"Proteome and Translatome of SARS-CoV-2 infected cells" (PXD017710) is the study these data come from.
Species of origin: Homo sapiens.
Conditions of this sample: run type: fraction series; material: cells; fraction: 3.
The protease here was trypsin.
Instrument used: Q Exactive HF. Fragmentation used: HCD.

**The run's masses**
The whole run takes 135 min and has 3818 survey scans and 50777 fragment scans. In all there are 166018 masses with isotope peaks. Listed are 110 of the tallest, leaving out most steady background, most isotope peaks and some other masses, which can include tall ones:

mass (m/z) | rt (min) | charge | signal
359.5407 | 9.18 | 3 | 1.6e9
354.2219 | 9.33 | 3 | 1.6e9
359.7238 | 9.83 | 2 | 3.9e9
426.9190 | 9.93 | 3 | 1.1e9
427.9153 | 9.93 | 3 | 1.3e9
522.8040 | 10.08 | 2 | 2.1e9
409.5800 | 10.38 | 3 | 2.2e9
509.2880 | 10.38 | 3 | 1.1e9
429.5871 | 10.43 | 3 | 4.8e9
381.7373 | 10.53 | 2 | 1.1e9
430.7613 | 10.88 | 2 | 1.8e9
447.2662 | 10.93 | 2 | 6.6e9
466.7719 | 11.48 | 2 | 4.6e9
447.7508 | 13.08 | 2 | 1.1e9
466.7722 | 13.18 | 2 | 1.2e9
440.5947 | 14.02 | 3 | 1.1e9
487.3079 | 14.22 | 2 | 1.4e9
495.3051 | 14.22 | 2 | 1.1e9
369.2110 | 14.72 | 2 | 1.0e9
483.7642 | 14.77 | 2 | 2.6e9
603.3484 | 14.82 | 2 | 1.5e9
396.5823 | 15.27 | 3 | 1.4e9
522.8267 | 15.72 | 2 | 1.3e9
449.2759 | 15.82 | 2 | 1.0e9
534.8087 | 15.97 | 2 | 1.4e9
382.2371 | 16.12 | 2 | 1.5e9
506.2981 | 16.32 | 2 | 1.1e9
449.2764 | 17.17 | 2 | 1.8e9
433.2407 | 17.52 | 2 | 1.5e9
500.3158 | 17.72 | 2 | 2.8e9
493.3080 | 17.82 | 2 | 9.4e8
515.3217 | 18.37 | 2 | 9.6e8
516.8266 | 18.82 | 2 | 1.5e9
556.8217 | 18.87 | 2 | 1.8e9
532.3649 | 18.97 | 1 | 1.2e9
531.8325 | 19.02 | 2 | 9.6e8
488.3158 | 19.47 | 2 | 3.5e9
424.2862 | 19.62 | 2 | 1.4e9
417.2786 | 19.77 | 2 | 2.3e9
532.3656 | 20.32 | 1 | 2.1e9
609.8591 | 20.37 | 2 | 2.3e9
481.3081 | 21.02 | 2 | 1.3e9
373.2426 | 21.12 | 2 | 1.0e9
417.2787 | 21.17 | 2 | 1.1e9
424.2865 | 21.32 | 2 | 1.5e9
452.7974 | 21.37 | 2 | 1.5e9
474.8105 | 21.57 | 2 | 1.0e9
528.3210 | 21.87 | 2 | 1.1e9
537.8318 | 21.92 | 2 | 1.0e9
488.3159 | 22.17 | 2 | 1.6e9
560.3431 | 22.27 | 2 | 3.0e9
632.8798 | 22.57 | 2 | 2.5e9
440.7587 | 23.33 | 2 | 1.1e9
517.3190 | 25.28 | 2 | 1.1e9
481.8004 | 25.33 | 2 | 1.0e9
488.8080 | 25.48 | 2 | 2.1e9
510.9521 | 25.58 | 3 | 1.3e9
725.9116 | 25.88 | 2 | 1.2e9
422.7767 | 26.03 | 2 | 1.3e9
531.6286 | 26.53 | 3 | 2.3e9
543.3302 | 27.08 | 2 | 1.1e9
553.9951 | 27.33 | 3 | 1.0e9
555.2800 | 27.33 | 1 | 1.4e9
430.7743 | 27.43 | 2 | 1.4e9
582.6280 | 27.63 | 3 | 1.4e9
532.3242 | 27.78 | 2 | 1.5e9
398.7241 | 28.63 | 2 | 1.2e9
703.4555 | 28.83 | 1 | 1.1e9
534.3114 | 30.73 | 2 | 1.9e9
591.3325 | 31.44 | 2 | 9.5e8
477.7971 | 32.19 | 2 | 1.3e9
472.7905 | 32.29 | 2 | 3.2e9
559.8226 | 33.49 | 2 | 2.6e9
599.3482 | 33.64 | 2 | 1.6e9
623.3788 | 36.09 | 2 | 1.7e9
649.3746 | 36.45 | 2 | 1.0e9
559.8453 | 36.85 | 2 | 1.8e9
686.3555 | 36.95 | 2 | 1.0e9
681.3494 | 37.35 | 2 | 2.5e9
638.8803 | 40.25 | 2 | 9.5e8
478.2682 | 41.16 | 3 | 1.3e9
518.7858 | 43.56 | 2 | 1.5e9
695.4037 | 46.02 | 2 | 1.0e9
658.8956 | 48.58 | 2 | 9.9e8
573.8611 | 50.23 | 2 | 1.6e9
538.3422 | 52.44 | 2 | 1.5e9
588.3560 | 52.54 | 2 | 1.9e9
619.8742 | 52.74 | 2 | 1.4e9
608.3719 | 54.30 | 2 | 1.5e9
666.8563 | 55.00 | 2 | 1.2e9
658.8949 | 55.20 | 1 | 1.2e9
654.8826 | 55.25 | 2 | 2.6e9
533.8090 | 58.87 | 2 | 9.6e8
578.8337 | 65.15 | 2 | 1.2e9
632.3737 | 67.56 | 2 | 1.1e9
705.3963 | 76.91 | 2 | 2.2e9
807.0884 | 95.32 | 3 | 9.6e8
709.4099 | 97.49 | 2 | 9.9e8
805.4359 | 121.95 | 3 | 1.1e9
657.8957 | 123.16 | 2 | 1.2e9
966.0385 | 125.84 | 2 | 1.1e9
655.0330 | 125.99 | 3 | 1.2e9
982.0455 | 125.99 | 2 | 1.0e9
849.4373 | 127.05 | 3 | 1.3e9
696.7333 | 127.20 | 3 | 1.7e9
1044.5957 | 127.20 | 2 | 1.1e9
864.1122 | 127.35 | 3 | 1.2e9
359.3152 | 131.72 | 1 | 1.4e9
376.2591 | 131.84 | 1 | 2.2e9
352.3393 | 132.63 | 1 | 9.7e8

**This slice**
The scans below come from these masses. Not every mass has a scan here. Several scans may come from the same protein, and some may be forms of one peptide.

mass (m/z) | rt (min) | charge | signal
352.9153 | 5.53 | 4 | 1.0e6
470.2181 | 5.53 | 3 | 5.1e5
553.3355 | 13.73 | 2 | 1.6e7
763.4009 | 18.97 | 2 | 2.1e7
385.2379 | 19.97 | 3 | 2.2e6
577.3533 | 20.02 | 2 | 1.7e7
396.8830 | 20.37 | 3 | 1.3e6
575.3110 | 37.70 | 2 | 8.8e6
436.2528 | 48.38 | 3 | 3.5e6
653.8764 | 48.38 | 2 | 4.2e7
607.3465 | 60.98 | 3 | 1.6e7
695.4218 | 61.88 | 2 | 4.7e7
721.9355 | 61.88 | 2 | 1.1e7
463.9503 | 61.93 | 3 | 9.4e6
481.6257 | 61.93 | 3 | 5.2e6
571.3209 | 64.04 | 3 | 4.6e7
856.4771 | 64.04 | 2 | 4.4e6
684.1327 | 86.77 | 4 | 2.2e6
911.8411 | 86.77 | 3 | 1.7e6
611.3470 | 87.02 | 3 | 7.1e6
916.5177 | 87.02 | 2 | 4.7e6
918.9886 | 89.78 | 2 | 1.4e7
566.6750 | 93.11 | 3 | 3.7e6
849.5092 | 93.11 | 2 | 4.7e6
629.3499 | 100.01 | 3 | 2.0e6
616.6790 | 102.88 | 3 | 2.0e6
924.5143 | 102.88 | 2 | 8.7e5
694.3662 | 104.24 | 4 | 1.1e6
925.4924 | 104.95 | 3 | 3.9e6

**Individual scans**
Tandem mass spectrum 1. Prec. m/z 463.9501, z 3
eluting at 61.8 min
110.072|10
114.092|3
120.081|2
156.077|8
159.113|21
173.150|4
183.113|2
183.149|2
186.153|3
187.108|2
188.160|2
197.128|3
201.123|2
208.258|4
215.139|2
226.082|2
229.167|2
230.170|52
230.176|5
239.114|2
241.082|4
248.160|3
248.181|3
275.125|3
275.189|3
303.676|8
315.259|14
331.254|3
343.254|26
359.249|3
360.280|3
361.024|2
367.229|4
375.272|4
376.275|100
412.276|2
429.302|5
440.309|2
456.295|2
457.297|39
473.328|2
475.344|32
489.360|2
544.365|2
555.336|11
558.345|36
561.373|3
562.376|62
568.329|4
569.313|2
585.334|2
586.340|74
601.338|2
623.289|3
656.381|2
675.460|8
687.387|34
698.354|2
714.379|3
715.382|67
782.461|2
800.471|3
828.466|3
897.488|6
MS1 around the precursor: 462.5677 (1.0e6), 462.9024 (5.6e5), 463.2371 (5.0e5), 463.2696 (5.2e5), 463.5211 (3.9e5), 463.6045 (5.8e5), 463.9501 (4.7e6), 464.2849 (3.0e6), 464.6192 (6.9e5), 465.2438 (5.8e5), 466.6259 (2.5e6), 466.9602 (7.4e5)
Leading candidate: (+229.16)-INEEISVK(+229.16) 99%
Interpreted peaks: {"159.113": "int. SV-CO", "183.113": "int. IS-H2O", "187.108": "int. SV", "201.123": "int. IS", "230.170": "tag ion", "315.259": "a1", "343.254": "b1", "359.249": "y1-NH3", "376.275": "y1", "429.302": "a2", "457.297": "b2", "475.344": "y2", "544.365": "y3-H2O", "558.345": "a3", "562.376": "y3", "568.329": "b3-H2O", "569.313": "b3-NH3", "586.340": "b3", "675.460": "y4", "687.387": "a4", "698.354": "b4-NH3", "715.382": "b4", "800.471": "a5", "828.466": "b5", "897.488": "b6-H2O"}

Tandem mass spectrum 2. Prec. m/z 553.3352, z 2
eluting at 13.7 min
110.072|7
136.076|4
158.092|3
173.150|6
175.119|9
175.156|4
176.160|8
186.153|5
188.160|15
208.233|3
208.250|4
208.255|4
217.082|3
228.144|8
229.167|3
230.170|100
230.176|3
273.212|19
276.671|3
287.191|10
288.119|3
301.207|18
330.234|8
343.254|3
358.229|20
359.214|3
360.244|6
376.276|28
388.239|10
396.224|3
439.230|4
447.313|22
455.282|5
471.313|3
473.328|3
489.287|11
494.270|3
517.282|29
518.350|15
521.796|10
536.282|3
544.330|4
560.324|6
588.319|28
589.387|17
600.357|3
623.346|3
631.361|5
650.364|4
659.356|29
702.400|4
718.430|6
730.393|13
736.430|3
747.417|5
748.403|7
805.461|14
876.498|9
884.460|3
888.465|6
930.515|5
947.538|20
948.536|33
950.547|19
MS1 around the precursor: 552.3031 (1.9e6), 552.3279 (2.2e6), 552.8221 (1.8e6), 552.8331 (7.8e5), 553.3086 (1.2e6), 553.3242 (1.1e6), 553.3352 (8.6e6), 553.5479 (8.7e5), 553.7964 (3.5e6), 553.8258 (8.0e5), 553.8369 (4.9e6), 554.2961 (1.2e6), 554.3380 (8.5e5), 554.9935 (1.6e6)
Leading candidate: (+229.16)-ASEAAAK(+229.16) 99%
Interpreted peaks: {"217.082": "int. SE", "230.170": "tag ion", "273.212": "a1", "288.119": "int. SEA", "301.207": "b1", "360.244": "a2", "376.276": "y1", "388.239": "b2", "447.313": "y2", "489.287": "a3", "517.282": "b3", "518.350": "y3", "544.330": "precursor-H2O(2+)", "560.324": "a4", "588.319": "b4", "589.387": "y4", "631.361": "a5", "659.356": "b5", "702.400": "a6", "718.430": "y5", "730.393": "b6", "805.461": "y6"}

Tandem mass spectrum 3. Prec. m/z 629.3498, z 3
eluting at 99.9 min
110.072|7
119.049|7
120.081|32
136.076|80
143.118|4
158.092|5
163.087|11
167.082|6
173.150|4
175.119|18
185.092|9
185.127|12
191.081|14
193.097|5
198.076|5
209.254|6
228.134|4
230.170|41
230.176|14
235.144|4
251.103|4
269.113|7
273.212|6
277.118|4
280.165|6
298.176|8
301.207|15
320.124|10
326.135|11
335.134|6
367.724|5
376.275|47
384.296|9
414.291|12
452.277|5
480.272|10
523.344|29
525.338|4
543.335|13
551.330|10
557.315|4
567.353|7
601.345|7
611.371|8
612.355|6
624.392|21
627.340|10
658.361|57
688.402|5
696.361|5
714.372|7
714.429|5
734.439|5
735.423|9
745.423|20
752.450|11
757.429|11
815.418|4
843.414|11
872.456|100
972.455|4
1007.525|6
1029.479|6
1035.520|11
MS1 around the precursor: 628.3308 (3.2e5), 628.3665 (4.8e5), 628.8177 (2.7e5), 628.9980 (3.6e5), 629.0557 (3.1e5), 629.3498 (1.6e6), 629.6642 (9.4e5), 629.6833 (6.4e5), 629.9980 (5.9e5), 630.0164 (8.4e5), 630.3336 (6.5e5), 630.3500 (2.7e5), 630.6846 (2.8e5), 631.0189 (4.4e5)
Leading candidate: (+229.16)-ALEDVDYVQTFK(+229.16) 99%
Interpreted peaks: {"120.081": "Imm-F", "136.076": "Imm-Y", "228.134": "int. VQ", "230.170": "tag ion", "273.212": "a1", "301.207": "b1", "367.724": "y4-H2O(2+)", "376.275": "y1", "414.291": "b2", "523.344": "y2", "543.335": "b3", "624.392": "y3", "658.361": "b4", "734.439": "y4-H2O", "735.423": "y4-NH3", "752.450": "y4", "757.429": "b5", "872.456": "b6", "1007.525": "a7", "1035.520": "b7"}

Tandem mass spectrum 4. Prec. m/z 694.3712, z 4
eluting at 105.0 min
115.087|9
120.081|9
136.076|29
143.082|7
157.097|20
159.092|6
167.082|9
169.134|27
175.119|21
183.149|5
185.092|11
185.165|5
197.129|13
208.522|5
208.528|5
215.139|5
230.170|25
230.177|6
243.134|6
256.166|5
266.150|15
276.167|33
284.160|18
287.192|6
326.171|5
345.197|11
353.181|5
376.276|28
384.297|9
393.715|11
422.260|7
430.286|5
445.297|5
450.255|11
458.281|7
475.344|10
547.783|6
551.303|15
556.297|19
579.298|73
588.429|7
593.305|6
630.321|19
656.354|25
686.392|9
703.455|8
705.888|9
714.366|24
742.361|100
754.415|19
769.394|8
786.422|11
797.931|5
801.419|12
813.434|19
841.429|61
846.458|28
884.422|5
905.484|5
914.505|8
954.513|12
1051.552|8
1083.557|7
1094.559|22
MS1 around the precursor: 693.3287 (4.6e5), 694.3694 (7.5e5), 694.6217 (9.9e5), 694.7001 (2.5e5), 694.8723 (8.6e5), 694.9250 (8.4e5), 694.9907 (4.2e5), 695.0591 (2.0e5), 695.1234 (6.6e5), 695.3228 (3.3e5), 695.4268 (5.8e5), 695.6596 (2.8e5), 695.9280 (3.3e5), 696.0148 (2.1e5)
Leading candidate: (+229.16)-GYEYVLEPSPVSLPLDRPQETR 99%
Interpreted peaks: {"136.076": "Imm-Y", "157.097": "int. PS-CO", "167.082": "int. PS-H2O", "169.134": "int. PV-CO", "175.119": "y1", "185.092": "int. PS", "197.129": "int. PV", "215.139": "int. LE-CO", "230.170": "tag ion", "243.134": "int. LE", "266.150": "int. SPV-H2O", "276.167": "y2", "284.160": "int. SPV", "287.192": "b1", "326.171": "int. PLD", "393.715": "y6(2+)", "422.260": "a2", "450.255": "b2", "547.783": "y9-NH3(2+)", "551.303": "a3", "556.297": "y9(2+)", "579.298": "b3", "630.321": "y5", "656.354": "y11(2+)", "705.888": "y12(2+)", "714.366": "a4", "742.361": "b4", "754.415": "y13(2+)", "769.394": "y6-NH3", "786.422": "y6", "797.931": "y14(2+)", "813.434": "a5", "841.429": "b5", "846.458": "y15(2+)", "884.422": "y7-NH3", "954.513": "b6", "1083.557": "b7", "1094.559": "y9-NH3"}
Probable second peptide in the scan: (+229.16)-DIIDDLVK(+229.16), 2+, precursor 694.93. Ions: y1 376.276, b2 458.281, y2 475.344, y3 588.429, b4 686.392, y4 703.455, b5 801.419, b6 914.505

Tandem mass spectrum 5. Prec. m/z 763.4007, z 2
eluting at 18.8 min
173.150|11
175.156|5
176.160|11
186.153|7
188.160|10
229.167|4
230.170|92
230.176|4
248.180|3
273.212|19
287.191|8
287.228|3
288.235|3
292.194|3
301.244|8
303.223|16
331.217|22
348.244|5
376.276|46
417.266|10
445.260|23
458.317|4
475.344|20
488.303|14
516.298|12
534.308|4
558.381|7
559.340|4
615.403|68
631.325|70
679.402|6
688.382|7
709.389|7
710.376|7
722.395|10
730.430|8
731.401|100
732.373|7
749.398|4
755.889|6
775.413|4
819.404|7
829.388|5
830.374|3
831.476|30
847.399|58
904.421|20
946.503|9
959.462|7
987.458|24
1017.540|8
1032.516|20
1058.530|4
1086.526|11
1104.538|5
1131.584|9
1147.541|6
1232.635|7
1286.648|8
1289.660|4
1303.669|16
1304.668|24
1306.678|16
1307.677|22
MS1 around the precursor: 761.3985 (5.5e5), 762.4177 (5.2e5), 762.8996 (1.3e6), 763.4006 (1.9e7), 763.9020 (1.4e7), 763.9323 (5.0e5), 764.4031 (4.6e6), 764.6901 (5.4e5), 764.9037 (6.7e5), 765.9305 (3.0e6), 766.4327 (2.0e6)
Leading candidate: (+229.16)-TNADTDGM(+15.99)VK(+229.16) 99%
Interpreted peaks: {"230.170": "tag ion", "303.223": "a1", "331.217": "b1", "376.276": "y1", "417.266": "a2", "445.260": "b2", "458.317": "y2-NH3", "475.344": "y2", "488.303": "a3", "516.298": "b3", "558.381": "y3-CH4SO", "615.403": "y4-CH4SO", "631.325": "b4", "679.402": "y4", "730.430": "y5-CH4SO", "731.401": "precursor-CH4SO(2+)", "732.373": "b5", "819.404": "a6", "829.388": "b6-H2O", "830.374": "b6-NH3", "831.476": "y6-CH4SO", "847.399": "b6", "904.421": "b7", "946.503": "y7-CH4SO", "987.458": "b8-CH4SO", "1017.540": "y8-CH4SO", "1086.526": "b9-CH4SO", "1131.584": "y9-CH4SO"}

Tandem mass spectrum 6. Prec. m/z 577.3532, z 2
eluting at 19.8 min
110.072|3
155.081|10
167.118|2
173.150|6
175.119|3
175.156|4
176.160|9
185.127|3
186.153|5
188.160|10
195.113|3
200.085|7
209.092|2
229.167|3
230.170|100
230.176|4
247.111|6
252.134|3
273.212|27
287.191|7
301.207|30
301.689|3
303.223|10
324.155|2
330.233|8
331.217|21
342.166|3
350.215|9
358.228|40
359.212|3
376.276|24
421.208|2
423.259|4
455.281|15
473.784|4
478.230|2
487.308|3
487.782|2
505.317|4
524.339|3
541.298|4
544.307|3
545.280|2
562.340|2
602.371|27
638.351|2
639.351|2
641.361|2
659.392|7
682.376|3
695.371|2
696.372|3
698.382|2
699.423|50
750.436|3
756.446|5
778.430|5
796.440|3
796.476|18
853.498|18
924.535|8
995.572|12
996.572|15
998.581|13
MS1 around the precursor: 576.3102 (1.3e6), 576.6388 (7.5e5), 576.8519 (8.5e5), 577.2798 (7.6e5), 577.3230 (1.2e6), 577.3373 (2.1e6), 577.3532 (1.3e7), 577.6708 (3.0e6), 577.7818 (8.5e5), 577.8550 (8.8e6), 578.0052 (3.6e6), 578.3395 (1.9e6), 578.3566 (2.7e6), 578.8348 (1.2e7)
Leading candidate: (+229.16)-AGPPPEK(+229.16) 99%
Interpreted peaks: {"155.081": "int. GP", "167.118": "int. PP-CO", "195.113": "int. PP", "230.170": "tag ion", "252.134": "int. GPP", "273.212": "a1", "301.207": "b1", "324.155": "int. PPE", "330.233": "a2", "350.215": "y4(2+)", "358.228": "b2", "376.276": "y1", "421.208": "int. PPPE", "455.281": "b3", "487.308": "y2-H2O", "505.317": "y2", "602.371": "y3", "699.423": "y4", "750.436": "a6", "778.430": "b6", "796.476": "y5", "853.498": "y6"}

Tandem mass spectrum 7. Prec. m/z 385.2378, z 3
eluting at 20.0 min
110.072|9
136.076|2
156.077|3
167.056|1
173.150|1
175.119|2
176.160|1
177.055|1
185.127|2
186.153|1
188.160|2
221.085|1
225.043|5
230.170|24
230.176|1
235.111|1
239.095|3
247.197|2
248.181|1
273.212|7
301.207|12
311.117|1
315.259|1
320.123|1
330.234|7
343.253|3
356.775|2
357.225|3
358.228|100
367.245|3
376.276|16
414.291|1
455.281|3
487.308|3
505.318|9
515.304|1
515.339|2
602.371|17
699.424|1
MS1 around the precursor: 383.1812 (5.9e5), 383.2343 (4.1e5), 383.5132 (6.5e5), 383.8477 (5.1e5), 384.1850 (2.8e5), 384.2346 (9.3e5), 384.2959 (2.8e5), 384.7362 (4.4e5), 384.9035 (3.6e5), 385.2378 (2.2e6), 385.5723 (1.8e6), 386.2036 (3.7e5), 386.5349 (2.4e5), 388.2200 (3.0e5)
The same neutral mass as scan 6, in a different charge state and at about the same time. The peaks in common include that scan's b1, b2, b3, y1, y2, y3 and y4.
Leading candidate: (+229.16)-AGPPPEK(+229.16) 99%
Interpreted peaks: {"230.170": "tag ion", "273.212": "a1", "301.207": "b1", "330.234": "a2", "358.228": "b2", "376.276": "y1", "455.281": "b3", "487.308": "y2-H2O", "505.318": "y2", "602.371": "y3", "699.424": "y4"}

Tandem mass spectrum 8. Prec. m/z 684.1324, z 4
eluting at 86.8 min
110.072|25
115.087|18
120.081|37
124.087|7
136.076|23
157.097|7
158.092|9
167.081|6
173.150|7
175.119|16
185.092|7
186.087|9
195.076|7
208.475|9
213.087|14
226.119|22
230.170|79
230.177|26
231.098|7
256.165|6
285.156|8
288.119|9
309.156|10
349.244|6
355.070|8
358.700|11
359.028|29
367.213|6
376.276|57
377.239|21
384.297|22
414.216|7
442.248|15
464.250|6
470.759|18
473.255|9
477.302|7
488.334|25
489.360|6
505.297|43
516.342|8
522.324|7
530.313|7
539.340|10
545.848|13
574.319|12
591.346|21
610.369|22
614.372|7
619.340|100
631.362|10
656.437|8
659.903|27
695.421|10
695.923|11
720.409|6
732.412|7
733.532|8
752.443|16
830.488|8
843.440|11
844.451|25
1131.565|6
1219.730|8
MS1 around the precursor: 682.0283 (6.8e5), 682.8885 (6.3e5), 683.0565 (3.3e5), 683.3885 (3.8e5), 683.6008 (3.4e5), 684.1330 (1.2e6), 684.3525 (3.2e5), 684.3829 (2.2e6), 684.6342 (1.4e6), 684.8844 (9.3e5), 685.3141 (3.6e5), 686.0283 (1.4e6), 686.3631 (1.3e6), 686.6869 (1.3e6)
Leading candidate: (+229.16)-FQNPQTEGVNAVEDEIK(+229.16)K(+229.16) 99%
Interpreted peaks: {"120.081": "Imm-F", "157.097": "int. GV", "158.092": "int. NA-CO", "186.087": "int. NA", "213.087": "int. TE-H2O", "226.119": "int. PQ", "230.170": "tag ion", "231.098": "int. TE", "285.156": "int. VNA", "288.119": "int. TEG", "349.244": "a1", "376.276": "y1", "377.239": "b1", "477.302": "a2", "488.334": "y4(2+)", "505.297": "b2", "545.848": "y5(2+)", "591.346": "a3", "610.369": "y6(2+)", "619.340": "b3", "659.903": "y7(2+)", "695.421": "y8(2+)", "695.923": "y8(2+) M+1", "733.532": "y2", "752.443": "y9(2+)", "830.488": "y11(2+)", "844.451": "b5", "1131.565": "b8", "1219.730": "y6"}

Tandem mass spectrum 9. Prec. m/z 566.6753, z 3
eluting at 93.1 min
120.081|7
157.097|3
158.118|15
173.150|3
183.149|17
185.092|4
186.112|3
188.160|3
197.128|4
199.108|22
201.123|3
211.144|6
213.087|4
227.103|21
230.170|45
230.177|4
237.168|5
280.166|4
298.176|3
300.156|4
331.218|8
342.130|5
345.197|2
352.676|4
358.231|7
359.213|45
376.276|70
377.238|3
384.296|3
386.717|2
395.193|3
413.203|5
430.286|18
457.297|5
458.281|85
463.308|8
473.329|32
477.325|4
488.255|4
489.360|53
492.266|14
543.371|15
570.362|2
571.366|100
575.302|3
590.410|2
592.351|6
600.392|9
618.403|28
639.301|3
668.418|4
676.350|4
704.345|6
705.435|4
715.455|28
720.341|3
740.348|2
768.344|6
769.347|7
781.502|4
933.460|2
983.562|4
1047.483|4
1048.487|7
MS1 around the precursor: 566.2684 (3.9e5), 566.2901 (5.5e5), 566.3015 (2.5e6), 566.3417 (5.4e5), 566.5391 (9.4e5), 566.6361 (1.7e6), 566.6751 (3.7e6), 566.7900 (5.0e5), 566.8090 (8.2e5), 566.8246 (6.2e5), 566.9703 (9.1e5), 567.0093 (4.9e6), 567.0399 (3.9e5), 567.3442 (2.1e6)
Leading candidate: (+229.16)-EVIPISDPELK(+229.16) 99%
Interpreted peaks: {"183.149": "int. IP-CO", "185.092": "int. DP-CO", "199.108": "int. PE-CO", "201.123": "int. IS", "211.144": "int. IP", "213.087": "int. DP", "227.103": "int. PE", "230.170": "tag ion", "280.166": "int. PIS-H2O", "298.176": "int. PIS", "331.218": "a1", "342.130": "int. DPE", "358.231": "y4(2+)", "359.213": "b1", "376.276": "y1", "413.203": "int. PISD", "430.286": "a2", "458.281": "b2", "489.360": "y2", "543.371": "a3", "571.366": "b3", "600.392": "y3-H2O", "618.403": "y3", "639.301": "int. PISDPE", "668.418": "b4", "715.455": "y4", "781.502": "b5", "983.562": "b7"}

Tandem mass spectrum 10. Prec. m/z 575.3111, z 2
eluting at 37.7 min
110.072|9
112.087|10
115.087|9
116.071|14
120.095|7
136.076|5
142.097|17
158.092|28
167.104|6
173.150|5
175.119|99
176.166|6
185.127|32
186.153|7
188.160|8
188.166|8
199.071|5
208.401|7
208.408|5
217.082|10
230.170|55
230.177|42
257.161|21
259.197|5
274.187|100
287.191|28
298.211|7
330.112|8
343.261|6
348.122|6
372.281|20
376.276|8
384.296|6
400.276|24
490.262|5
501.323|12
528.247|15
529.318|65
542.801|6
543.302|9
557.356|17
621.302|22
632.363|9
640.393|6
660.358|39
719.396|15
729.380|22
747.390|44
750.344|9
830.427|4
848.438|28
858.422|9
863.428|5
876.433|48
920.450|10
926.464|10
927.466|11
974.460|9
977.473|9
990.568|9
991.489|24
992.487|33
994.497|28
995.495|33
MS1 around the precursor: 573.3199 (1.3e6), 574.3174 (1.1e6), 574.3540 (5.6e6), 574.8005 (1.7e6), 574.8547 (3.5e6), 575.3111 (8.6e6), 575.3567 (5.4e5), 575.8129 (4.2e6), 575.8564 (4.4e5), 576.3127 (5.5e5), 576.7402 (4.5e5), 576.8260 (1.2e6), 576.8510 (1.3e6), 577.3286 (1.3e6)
Leading candidate: (+229.16)-GIEMSEVR 99%
Interpreted peaks: {"112.087": "Imm-R-NH3", "158.092": "y1-NH3", "175.119": "y1", "199.071": "int. SE-H2O", "217.082": "int. SE", "230.170": "tag ion", "257.161": "y2-NH3", "259.197": "a1", "274.187": "y2", "287.191": "b1", "330.112": "int. EMS-H2O", "348.122": "int. EMS", "372.281": "a2", "400.276": "b2", "490.262": "y4", "501.323": "a3", "529.318": "b3", "621.302": "y5", "632.363": "a4", "660.358": "b4", "719.396": "a5", "729.380": "b5-H2O", "747.390": "b5", "750.344": "y6", "848.438": "a6", "858.422": "b6-H2O", "863.428": "y7", "876.433": "b6"}

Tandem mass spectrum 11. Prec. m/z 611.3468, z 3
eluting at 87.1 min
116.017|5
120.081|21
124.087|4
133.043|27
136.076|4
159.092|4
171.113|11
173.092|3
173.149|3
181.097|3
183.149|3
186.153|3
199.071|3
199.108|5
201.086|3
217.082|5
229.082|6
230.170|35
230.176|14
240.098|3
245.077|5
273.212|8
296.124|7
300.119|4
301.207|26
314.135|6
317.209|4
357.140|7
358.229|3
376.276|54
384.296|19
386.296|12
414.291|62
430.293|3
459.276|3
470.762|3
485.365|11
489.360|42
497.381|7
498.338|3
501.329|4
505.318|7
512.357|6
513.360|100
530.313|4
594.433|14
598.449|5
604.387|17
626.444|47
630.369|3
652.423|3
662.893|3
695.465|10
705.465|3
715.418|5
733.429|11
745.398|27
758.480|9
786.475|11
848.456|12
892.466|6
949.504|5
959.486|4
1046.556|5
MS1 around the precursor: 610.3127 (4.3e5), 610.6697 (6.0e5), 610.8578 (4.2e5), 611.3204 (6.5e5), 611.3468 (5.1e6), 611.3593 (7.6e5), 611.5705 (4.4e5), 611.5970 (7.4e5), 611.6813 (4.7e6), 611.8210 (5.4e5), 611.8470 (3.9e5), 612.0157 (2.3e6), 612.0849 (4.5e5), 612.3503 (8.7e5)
Leading candidate: (+229.16)-AIVIC(+57.02)PTDEDLK(+229.16) 99%
Interpreted peaks: {"133.043": "Imm-C(cam)", "171.113": "int. PT-CO", "181.097": "int. PT-H2O", "199.071": "int. TD-H2O", "199.108": "int. PT", "217.082": "int. TD", "230.170": "tag ion", "245.077": "int. DE", "273.212": "a1", "296.124": "int. PTD-H2O", "301.207": "b1", "314.135": "int. PTD", "376.276": "y1", "386.296": "a2", "414.291": "b2", "485.365": "a3", "489.360": "y2", "513.360": "b3", "598.449": "a4", "604.387": "y3", "626.444": "b4", "715.418": "y4-H2O", "733.429": "y4", "758.480": "a5", "786.475": "b5", "848.456": "y5", "949.504": "y6", "1046.556": "y7"}

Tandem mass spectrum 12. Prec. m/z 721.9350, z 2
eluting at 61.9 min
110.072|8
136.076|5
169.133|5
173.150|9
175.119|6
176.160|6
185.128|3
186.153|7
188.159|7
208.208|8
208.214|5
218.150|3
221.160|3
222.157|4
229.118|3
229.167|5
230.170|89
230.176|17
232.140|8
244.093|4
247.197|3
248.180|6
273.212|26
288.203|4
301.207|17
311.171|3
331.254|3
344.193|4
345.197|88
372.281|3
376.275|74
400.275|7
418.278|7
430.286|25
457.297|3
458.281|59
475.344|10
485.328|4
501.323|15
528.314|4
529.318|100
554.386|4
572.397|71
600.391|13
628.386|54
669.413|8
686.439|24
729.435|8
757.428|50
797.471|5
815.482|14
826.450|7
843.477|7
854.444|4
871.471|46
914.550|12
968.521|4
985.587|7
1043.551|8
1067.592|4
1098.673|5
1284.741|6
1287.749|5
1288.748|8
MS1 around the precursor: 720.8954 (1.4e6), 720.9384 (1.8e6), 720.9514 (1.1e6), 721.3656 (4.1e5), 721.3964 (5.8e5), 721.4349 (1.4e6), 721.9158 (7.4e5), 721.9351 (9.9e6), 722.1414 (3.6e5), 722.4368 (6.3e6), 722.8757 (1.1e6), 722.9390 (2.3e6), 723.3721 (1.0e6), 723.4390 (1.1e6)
Leading candidate: (+229.16)-DLAVENPVK(+229.16) 99%
Interpreted peaks: {"185.128": "int. LA", "229.118": "int. VE", "230.170": "tag ion", "244.093": "int. EN", "311.171": "int. NPV", "345.197": "b1", "376.275": "y1", "430.286": "a2", "458.281": "b2", "475.344": "y2", "501.323": "a3", "529.318": "b3", "554.386": "y3-H2O", "572.397": "y3", "600.391": "a4", "628.386": "b4", "669.413": "y4-NH3", "686.439": "y4", "729.435": "a5", "757.428": "b5", "797.471": "y5-H2O", "815.482": "y5", "843.477": "a6", "854.444": "b6-NH3", "871.471": "b6", "914.550": "y6", "968.521": "b7", "985.587": "y7", "1067.592": "b8", "1098.673": "y8"}

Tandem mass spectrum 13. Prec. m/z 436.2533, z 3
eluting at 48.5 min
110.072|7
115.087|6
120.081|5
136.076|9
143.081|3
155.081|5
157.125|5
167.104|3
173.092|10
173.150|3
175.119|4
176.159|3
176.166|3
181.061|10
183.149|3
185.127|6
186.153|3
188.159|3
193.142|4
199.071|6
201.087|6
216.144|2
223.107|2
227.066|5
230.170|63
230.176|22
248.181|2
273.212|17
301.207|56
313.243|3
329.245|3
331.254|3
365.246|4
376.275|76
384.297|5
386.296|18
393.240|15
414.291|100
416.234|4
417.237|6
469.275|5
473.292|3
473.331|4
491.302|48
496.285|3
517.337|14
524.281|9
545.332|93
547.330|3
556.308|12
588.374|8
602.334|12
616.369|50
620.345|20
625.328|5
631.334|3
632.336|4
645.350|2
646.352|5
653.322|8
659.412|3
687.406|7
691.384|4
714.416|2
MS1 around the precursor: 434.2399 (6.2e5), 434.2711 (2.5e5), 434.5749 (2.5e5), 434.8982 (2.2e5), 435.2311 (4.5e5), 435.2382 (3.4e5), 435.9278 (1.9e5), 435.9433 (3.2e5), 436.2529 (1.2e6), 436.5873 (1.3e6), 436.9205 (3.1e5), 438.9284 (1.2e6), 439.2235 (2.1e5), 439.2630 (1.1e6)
Leading candidate: (+229.16)-ALMAAEDK(+229.16) 99%
Interpreted peaks: {"115.087": "int. AA-CO", "143.081": "int. AA", "173.092": "int. AE-CO", "201.087": "int. AE", "230.170": "tag ion", "273.212": "a1", "301.207": "b1", "376.275": "y1", "386.296": "a2", "414.291": "b2", "473.292": "y2-H2O", "491.302": "y2", "517.337": "a3", "545.332": "b3", "588.374": "a4", "602.334": "y3-H2O", "616.369": "b4", "620.345": "y3", "659.412": "a5", "687.406": "b5", "691.384": "y4"}

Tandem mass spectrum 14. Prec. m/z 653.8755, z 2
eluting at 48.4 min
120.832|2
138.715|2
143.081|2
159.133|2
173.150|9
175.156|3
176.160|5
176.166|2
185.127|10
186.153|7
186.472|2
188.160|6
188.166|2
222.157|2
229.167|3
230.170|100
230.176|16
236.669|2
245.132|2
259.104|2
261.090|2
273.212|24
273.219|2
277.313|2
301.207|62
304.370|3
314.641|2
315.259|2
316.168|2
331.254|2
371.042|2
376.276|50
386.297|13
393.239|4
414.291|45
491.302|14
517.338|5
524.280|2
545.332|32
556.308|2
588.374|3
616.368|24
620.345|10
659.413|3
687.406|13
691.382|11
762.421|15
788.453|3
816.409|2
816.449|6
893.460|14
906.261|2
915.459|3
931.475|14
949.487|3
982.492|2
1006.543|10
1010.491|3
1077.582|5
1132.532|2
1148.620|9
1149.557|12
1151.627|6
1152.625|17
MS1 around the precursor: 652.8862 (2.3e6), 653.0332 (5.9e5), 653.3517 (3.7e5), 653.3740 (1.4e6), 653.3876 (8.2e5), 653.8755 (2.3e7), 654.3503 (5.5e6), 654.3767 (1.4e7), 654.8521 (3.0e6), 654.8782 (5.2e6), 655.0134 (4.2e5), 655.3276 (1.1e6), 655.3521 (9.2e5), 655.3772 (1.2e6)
The same neutral mass as scan 13, in a different charge state and at about the same time. The peaks in common include that scan's b2, b3, b4, b5, y1, y2, y3 and y4.
Leading candidate: (+229.16)-ALMAAEDK(+229.16) 99%
Interpreted peaks: {"143.081": "int. AA", "230.170": "tag ion", "245.132": "int. LM", "273.212": "a1", "301.207": "b1", "316.168": "int. LMA", "376.276": "y1", "386.297": "a2", "414.291": "b2", "491.302": "y2", "517.338": "a3", "545.332": "b3", "588.374": "a4", "616.368": "b4", "620.345": "y3", "659.413": "a5", "687.406": "b5", "691.382": "y4", "762.421": "y5", "788.453": "a6", "816.449": "b6", "893.460": "y6", "931.475": "b7", "1006.543": "y7"}

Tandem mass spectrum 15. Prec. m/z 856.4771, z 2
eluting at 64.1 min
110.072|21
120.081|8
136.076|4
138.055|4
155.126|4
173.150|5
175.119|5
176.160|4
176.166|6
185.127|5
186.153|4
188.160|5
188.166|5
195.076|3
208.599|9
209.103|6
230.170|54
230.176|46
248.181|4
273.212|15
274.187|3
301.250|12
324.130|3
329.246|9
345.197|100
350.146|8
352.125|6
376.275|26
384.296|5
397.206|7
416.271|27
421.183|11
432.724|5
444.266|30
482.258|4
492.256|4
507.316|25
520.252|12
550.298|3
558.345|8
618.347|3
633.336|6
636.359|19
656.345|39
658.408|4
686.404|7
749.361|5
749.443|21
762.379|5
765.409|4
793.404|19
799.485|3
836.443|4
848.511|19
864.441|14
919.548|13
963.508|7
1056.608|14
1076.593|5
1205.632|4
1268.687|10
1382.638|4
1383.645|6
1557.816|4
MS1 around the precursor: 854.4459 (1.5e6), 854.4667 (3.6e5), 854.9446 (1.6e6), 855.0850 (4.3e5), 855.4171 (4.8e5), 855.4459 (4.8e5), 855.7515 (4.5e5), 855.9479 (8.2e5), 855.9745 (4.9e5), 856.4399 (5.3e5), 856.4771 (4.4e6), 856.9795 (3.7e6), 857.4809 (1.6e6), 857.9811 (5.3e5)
Leading candidate: (+229.16)-DVPDHAVLEMK(+229.16) 99%
Interpreted peaks: {"110.072": "Imm-H", "209.103": "int. HA", "230.170": "tag ion", "324.130": "int. DHA", "345.197": "b1", "350.146": "int. PDH", "376.275": "y1", "397.206": "b5(2+)", "416.271": "a2", "421.183": "int. PDHA", "432.724": "b6(2+)", "444.266": "b2", "482.258": "b7(2+)", "507.316": "y2", "520.252": "int. PDHAV", "618.347": "y3-H2O", "633.336": "int. PDHAVL", "636.359": "y3", "656.345": "b4", "749.443": "y4", "765.409": "a5", "793.404": "b5", "836.443": "a6", "848.511": "y5", "864.441": "b6", "919.548": "y6", "963.508": "b7", "1056.608": "y7", "1076.593": "b8", "1205.632": "b9", "1268.687": "y9"}

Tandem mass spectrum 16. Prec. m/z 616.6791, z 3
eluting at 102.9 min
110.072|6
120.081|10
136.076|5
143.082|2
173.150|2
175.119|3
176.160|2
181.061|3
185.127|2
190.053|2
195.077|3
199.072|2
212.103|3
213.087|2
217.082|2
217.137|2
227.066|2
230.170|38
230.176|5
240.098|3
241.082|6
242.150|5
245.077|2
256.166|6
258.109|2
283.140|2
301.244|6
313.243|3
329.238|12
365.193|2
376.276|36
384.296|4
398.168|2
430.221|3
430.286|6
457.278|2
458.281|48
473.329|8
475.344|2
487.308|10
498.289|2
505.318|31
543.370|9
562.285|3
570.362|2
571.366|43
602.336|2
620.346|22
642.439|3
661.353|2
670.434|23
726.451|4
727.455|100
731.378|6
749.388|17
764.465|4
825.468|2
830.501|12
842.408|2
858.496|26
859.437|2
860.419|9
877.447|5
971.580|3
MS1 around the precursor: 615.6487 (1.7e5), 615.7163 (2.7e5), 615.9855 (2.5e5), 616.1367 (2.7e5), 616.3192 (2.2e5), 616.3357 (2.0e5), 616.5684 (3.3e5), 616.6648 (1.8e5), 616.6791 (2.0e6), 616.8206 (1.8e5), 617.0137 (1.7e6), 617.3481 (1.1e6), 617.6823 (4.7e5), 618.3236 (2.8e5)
Leading candidate: (+229.16)-VEIVGMLQEDEK(+229.16) 99%
Interpreted peaks: {"217.082": "int. ED-CO", "227.066": "int. ED-H2O", "230.170": "tag ion", "240.098": "int. QE-H2O", "242.150": "int. LQ", "245.077": "int. ED", "258.109": "int. QE", "301.244": "a1", "329.238": "b1", "376.276": "y1", "430.221": "y5-H2O(2+)", "430.286": "a2", "458.281": "b2", "487.308": "y2-H2O", "505.318": "y2", "543.370": "a3", "571.366": "b3", "602.336": "y3-H2O", "620.346": "y3", "642.439": "a4", "670.434": "b4", "727.455": "b5", "731.378": "y4-H2O", "749.388": "y4", "830.501": "a6", "858.496": "b6", "859.437": "y5-H2O", "860.419": "y5-NH3", "877.447": "y5", "971.580": "b7"}

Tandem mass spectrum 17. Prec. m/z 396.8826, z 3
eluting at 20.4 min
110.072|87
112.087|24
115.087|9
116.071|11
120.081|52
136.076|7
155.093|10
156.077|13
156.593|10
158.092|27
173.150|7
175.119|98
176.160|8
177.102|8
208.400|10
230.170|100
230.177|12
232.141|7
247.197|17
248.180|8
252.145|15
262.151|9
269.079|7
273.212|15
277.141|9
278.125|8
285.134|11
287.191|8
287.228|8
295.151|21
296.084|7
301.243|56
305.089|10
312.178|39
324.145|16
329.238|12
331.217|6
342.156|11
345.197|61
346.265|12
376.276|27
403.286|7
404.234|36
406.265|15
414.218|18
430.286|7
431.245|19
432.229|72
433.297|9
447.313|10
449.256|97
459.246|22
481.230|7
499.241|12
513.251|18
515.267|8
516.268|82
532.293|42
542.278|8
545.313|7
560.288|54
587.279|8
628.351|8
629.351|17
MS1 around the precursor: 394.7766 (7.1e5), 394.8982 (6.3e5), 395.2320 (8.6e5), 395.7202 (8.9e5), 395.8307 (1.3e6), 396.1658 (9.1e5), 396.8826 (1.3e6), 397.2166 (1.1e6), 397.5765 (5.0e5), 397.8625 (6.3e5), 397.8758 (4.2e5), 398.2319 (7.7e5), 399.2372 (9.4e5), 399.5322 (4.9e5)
Leading candidate: (+229.16)-DSQLGFHR 99%
Interpreted peaks: {"110.072": "Imm-H", "112.087": "Imm-R-NH3", "120.081": "Imm-F", "156.593": "y2(2+)", "158.092": "y1-NH3", "175.119": "y1", "230.170": "tag ion", "285.134": "int. FH", "295.151": "y2-NH3", "312.178": "y2", "342.156": "int. GFH", "345.197": "b1", "404.234": "a2", "414.218": "b2-H2O", "432.229": "b2", "459.246": "y3", "499.241": "y4-NH3", "516.268": "y4", "532.293": "a3", "542.278": "b3-H2O", "560.288": "b3", "629.351": "y5"}

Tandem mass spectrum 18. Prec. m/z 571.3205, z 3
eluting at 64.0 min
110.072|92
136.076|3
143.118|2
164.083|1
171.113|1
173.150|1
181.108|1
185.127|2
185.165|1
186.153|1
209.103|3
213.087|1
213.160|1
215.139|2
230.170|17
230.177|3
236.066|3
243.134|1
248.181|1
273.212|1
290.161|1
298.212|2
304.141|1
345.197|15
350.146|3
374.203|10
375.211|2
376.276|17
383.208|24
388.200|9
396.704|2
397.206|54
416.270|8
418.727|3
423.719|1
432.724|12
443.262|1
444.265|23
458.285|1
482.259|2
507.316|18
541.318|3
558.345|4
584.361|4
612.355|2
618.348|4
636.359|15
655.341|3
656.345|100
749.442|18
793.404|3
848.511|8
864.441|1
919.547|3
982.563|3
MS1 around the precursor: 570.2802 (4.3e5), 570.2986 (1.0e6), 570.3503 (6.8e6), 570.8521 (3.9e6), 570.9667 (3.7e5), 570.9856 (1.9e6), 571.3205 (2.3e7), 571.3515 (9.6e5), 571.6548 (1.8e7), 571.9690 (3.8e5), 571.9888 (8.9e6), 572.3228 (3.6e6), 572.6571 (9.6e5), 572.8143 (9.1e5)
Same neutral mass as scan 15, at another charge and at about the same time. The peaks in common include that scan's b6(2+), b7(2+), y1, y2, y3, y4, y5 and y6.
Leading candidate: (+229.16)-DVPDHAVLEMK(+229.16) 99%
Interpreted peaks: {"110.072": "Imm-H", "143.118": "int. AV-CO", "171.113": "int. AV", "181.108": "int. HA-CO", "185.165": "int. VL-CO", "209.103": "int. HA", "213.087": "int. PD", "213.160": "int. VL", "215.139": "int. LE-CO", "230.170": "tag ion", "243.134": "int. LE", "345.197": "b1", "350.146": "int. PDH", "376.276": "y1", "388.200": "b5-H2O(2+)", "397.206": "b5(2+)", "416.270": "a2", "423.719": "b6-H2O(2+)", "432.724": "b6(2+)", "444.265": "b2", "482.259": "b7(2+)", "507.316": "y2", "541.318": "b3", "618.348": "y3-H2O", "636.359": "y3", "656.345": "b4", "749.442": "y4", "793.404": "b5", "848.511": "y5", "864.441": "b6", "919.547": "y6"}

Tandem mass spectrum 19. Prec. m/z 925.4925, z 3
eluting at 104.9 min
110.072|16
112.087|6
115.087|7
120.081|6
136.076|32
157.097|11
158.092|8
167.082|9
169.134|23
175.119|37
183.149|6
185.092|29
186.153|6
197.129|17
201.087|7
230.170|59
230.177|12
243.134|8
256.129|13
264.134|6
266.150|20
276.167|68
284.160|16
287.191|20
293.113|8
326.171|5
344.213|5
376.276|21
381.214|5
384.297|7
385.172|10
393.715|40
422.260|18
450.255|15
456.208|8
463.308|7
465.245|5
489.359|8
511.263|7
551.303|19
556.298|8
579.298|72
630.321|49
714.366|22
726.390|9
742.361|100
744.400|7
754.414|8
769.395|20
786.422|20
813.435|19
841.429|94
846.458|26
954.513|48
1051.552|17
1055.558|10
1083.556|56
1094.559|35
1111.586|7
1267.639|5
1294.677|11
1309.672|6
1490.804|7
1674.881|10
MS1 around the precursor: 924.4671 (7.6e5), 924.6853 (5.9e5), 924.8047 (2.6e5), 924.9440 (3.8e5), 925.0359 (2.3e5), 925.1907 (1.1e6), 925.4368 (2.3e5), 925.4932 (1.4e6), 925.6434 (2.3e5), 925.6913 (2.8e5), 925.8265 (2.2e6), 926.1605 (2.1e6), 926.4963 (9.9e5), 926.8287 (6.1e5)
Same neutral mass as scan 4, at another charge and at about the same time. The peaks in common include that scan's y1, y2, y5, y6, y6(2+), y9(2+), y13(2+) and y15(2+).
Leading candidate: (+229.16)-GYEYVLEPSPVSLPLDRPQETR 99%
Interpreted peaks: {"112.087": "Imm-R-NH3", "136.076": "Imm-Y", "157.097": "int. PS-CO", "158.092": "y1-NH3", "167.082": "int. PS-H2O", "169.134": "int. PV-CO", "175.119": "y1", "185.092": "int. PS", "197.129": "int. PV", "230.170": "tag ion", "243.134": "int. LE", "266.150": "int. SPV-H2O", "276.167": "y2", "284.160": "int. SPV", "287.191": "b1", "293.113": "int. YE", "326.171": "int. PLD", "381.214": "int. PSPV", "393.715": "y6(2+)", "422.260": "a2", "450.255": "b2", "456.208": "int. PQET", "511.263": "int. RPQE", "551.303": "a3", "556.298": "y9(2+)", "579.298": "b3", "630.321": "y5", "714.366": "a4", "742.361": "b4", "754.414": "y13(2+)", "769.395": "y6-NH3", "786.422": "y6", "813.435": "a5", "841.429": "b5", "846.458": "y15(2+)", "954.513": "b6", "1055.558": "a7", "1083.556": "b7", "1094.559": "y9-NH3", "1111.586": "y9", "1267.639": "b9", "1294.677": "y11-NH3", "1490.804": "y13-NH3", "1674.881": "y15-NH3"}

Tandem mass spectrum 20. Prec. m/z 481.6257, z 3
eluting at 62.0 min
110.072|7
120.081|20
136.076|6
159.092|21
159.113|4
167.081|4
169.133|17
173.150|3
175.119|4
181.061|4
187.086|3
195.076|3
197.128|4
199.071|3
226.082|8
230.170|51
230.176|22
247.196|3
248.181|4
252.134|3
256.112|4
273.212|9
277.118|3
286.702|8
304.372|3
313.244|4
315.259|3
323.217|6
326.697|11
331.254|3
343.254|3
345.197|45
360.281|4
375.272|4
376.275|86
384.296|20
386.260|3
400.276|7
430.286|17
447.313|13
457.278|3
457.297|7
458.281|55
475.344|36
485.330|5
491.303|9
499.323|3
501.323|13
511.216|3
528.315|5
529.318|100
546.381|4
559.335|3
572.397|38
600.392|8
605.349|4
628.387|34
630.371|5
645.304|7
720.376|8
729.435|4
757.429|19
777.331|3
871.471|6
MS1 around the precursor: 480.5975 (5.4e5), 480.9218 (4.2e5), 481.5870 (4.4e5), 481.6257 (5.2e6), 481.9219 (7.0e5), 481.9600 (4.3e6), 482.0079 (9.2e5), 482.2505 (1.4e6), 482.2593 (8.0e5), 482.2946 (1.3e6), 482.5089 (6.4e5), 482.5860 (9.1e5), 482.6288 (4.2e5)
The same neutral mass as scan 12, in a different charge state and at about the same time. Shared peaks include scan 12's b2, b3, b4, b5, b6, y1, y2 and y3.
Leading candidate: (+229.16)-DLAVENPVK(+229.16) 99%
Interpreted peaks: {"169.133": "int. PV-CO", "197.128": "int. PV", "230.170": "tag ion", "286.702": "y3(2+)", "345.197": "b1", "376.275": "y1", "430.286": "a2", "458.281": "b2", "475.344": "y2", "501.323": "a3", "529.318": "b3", "572.397": "y3", "600.392": "a4", "628.387": "b4", "729.435": "a5", "757.429": "b5", "871.471": "b6"}

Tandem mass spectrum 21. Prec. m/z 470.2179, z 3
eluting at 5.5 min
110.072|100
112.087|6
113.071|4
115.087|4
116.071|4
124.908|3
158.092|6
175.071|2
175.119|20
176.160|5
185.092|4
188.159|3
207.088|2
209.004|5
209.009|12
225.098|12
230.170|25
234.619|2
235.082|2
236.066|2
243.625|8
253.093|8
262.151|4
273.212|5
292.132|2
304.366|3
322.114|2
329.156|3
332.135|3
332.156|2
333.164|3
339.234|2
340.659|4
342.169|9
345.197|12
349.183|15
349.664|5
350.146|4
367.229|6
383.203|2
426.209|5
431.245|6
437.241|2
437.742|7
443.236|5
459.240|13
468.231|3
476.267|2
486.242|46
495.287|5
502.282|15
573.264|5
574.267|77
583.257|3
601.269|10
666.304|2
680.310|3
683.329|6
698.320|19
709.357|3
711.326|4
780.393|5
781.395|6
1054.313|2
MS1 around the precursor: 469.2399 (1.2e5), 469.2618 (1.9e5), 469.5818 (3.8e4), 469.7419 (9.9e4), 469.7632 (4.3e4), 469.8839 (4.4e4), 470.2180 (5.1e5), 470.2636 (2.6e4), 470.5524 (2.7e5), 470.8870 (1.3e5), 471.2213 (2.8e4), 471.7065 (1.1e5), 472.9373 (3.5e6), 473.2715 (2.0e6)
Leading candidate: (+229.16)-DNDHPDHSSR 99%
Interpreted peaks: {"110.072": "Imm-H", "112.087": "Imm-R-NH3", "158.092": "y1-NH3", "175.071": "int. SS", "175.119": "y1", "207.088": "int. HS-H2O", "225.098": "int. HS", "230.170": "tag ion", "234.619": "y4-H2O(2+)", "243.625": "y4(2+)", "253.093": "int. DH", "262.151": "y2", "292.132": "y5-H2O(2+)", "332.156": "y3-NH3", "340.659": "y6-H2O(2+)", "345.197": "b1", "349.183": "y3", "349.664": "y6(2+)", "350.146": "int. DHP", "431.245": "a2", "459.240": "b2", "468.231": "y4-H2O", "486.242": "y4", "574.267": "b3", "583.257": "y5-H2O", "601.269": "y5", "680.310": "y6-H2O", "683.329": "a4", "698.320": "y6", "711.326": "b4"}

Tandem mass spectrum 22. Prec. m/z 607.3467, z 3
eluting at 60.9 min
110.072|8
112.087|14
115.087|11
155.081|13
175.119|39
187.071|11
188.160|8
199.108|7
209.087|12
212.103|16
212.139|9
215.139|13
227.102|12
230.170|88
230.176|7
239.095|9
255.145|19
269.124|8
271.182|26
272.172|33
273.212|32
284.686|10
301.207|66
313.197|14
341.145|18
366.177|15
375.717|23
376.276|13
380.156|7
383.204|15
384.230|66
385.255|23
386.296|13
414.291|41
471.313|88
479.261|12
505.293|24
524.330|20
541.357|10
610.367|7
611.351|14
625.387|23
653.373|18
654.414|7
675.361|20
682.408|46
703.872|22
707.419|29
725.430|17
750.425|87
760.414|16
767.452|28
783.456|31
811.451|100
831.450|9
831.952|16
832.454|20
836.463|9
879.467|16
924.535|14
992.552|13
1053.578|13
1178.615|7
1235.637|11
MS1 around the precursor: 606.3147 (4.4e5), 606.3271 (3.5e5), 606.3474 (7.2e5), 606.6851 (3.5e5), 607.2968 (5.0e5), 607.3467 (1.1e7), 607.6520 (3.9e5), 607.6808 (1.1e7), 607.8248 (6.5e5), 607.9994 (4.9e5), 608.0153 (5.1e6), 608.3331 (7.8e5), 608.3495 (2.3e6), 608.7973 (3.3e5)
Leading candidate: (+229.16)-ALGPGGELEPERLPR 99%
Interpreted peaks: {"112.087": "Imm-R-NH3", "155.081": "int. GP", "175.119": "y1", "187.071": "int. GE", "199.108": "int. EP-CO", "212.103": "int. GPG", "227.102": "int. EP", "230.170": "tag ion", "255.145": "y2-NH3", "269.124": "int. GPGG", "271.182": "y4(2+)", "272.172": "y2", "273.212": "a1", "301.207": "b1", "341.145": "int. PGGE", "375.717": "y6-NH3(2+)", "383.204": "int. PER", "384.230": "y6(2+)", "385.255": "y3", "386.296": "a2", "414.291": "b2", "471.313": "b3", "505.293": "y8(2+)", "524.330": "y4-NH3", "541.357": "y4", "625.387": "b5", "653.373": "y5-NH3", "654.414": "a6", "675.361": "y12(2+)", "682.408": "b6", "703.872": "y13(2+)", "750.425": "y6-NH3", "760.414": "y14(2+)", "767.452": "y6", "783.456": "a7", "811.451": "b7", "879.467": "y7-NH3", "924.535": "b8", "992.552": "y8-NH3", "1053.578": "b9", "1178.615": "y10-NH3", "1235.637": "y11-NH3"}

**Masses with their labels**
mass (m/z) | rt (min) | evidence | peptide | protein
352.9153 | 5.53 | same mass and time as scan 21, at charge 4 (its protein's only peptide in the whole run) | (+229.16)-DNDHPDHSSR | FUT8 (rests on one peptide)
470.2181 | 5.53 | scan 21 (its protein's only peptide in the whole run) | (+229.16)-DNDHPDHSSR | FUT8 (rests on one peptide)
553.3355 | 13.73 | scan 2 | (+229.16)-ASEAAAK(+229.16) | AAK1
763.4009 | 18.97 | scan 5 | (+229.16)-TNADTDGM(+15.99)VK(+229.16) | DLD
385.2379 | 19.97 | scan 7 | (+229.16)-AGPPPEK(+229.16) | HNRNPUL1
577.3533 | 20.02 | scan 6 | (+229.16)-AGPPPEK(+229.16) | HNRNPUL1
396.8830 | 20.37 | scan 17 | (+229.16)-DSQLGFHR | RCC1L
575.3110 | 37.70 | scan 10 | (+229.16)-GIEMSEVR | DLD
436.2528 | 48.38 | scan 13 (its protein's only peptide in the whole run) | (+229.16)-ALMAAEDK(+229.16) | TPM1 (or a close relative) (rests on one peptide)
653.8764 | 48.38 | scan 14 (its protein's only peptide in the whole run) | (+229.16)-ALMAAEDK(+229.16) | TPM1 (or a close relative) (rests on one peptide)
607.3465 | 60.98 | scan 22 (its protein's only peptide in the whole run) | (+229.16)-ALGPGGELEPERLPR | VMA12 (rests on one peptide)
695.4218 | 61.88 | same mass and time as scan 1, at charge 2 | (+229.16)-INEEISVK(+229.16) | HNRNPUL1
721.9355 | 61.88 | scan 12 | (+229.16)-DLAVENPVK(+229.16) | BCS1L
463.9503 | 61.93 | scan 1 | (+229.16)-INEEISVK(+229.16) | HNRNPUL1
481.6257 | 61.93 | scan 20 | (+229.16)-DLAVENPVK(+229.16) | BCS1L
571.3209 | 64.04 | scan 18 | (+229.16)-DVPDHAVLEMK(+229.16) | HNRNPUL1
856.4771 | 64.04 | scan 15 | (+229.16)-DVPDHAVLEMK(+229.16) | HNRNPUL1
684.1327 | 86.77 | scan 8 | (+229.16)-FQNPQTEGVNAVEDEIK(+229.16)K(+229.16) | AAK1
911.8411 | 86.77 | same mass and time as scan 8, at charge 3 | (+229.16)-FQNPQTEGVNAVEDEIK(+229.16)K(+229.16) | AAK1
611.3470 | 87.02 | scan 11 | (+229.16)-AIVIC(+57.02)PTDEDLK(+229.16) | HNRNPUL1
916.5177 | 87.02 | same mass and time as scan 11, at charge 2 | (+229.16)-AIVIC(+57.02)PTDEDLK(+229.16) | HNRNPUL1
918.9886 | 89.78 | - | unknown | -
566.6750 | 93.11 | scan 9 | (+229.16)-EVIPISDPELK(+229.16) | PPP4R3A
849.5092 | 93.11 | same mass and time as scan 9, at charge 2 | (+229.16)-EVIPISDPELK(+229.16) | PPP4R3A
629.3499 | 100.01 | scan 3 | (+229.16)-ALEDVDYVQTFK(+229.16) | PPP4R3A
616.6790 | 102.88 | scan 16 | (+229.16)-VEIVGMLQEDEK(+229.16) | PPP4R3A
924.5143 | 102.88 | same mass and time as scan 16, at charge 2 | (+229.16)-VEIVGMLQEDEK(+229.16) | PPP4R3A
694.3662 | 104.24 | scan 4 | (+229.16)-GYEYVLEPSPVSLPLDRPQETR | RCC1L
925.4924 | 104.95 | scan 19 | (+229.16)-GYEYVLEPSPVSLPLDRPQETR | RCC1L

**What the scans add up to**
- Scans 1, 6, 7, 11, 15 and 18: 4 peptides of Heterogeneous nuclear ribonucleoprotein U-like protein 1 (HNRNPUL1, Q9BUJ2). These scans cover residues 263-270, 528-539, 552-562 and 601-607 of its 856 residues.
- Scans 2 and 8: 2 peptides of AP2-associated protein kinase 1 (AAK1, Q2M2I8). These scans cover residues 202-219 and 339-345 of its 961 residues.
- Scans 3, 9 and 16: 3 peptides of Serine/threonine-protein phosphatase 4 regulatory subunit 3A (PPP4R3A, Q6IN85). These scans cover residues 248-258, 298-309 and 627-638 of its 833 residues.
- Scans 4, 17 and 19: 2 peptides of RCC1-like G exchanging factor-like protein (RCC1L, Q96I51). These scans cover residues 139-146 and 154-175 of its 464 residues.
- Scans 5 and 10: 2 peptides of Dihydrolipoyl dehydrogenase, mitochondrial (DLD, P09622). These scans cover residues 110-117 and 431-440 of its 509 residues.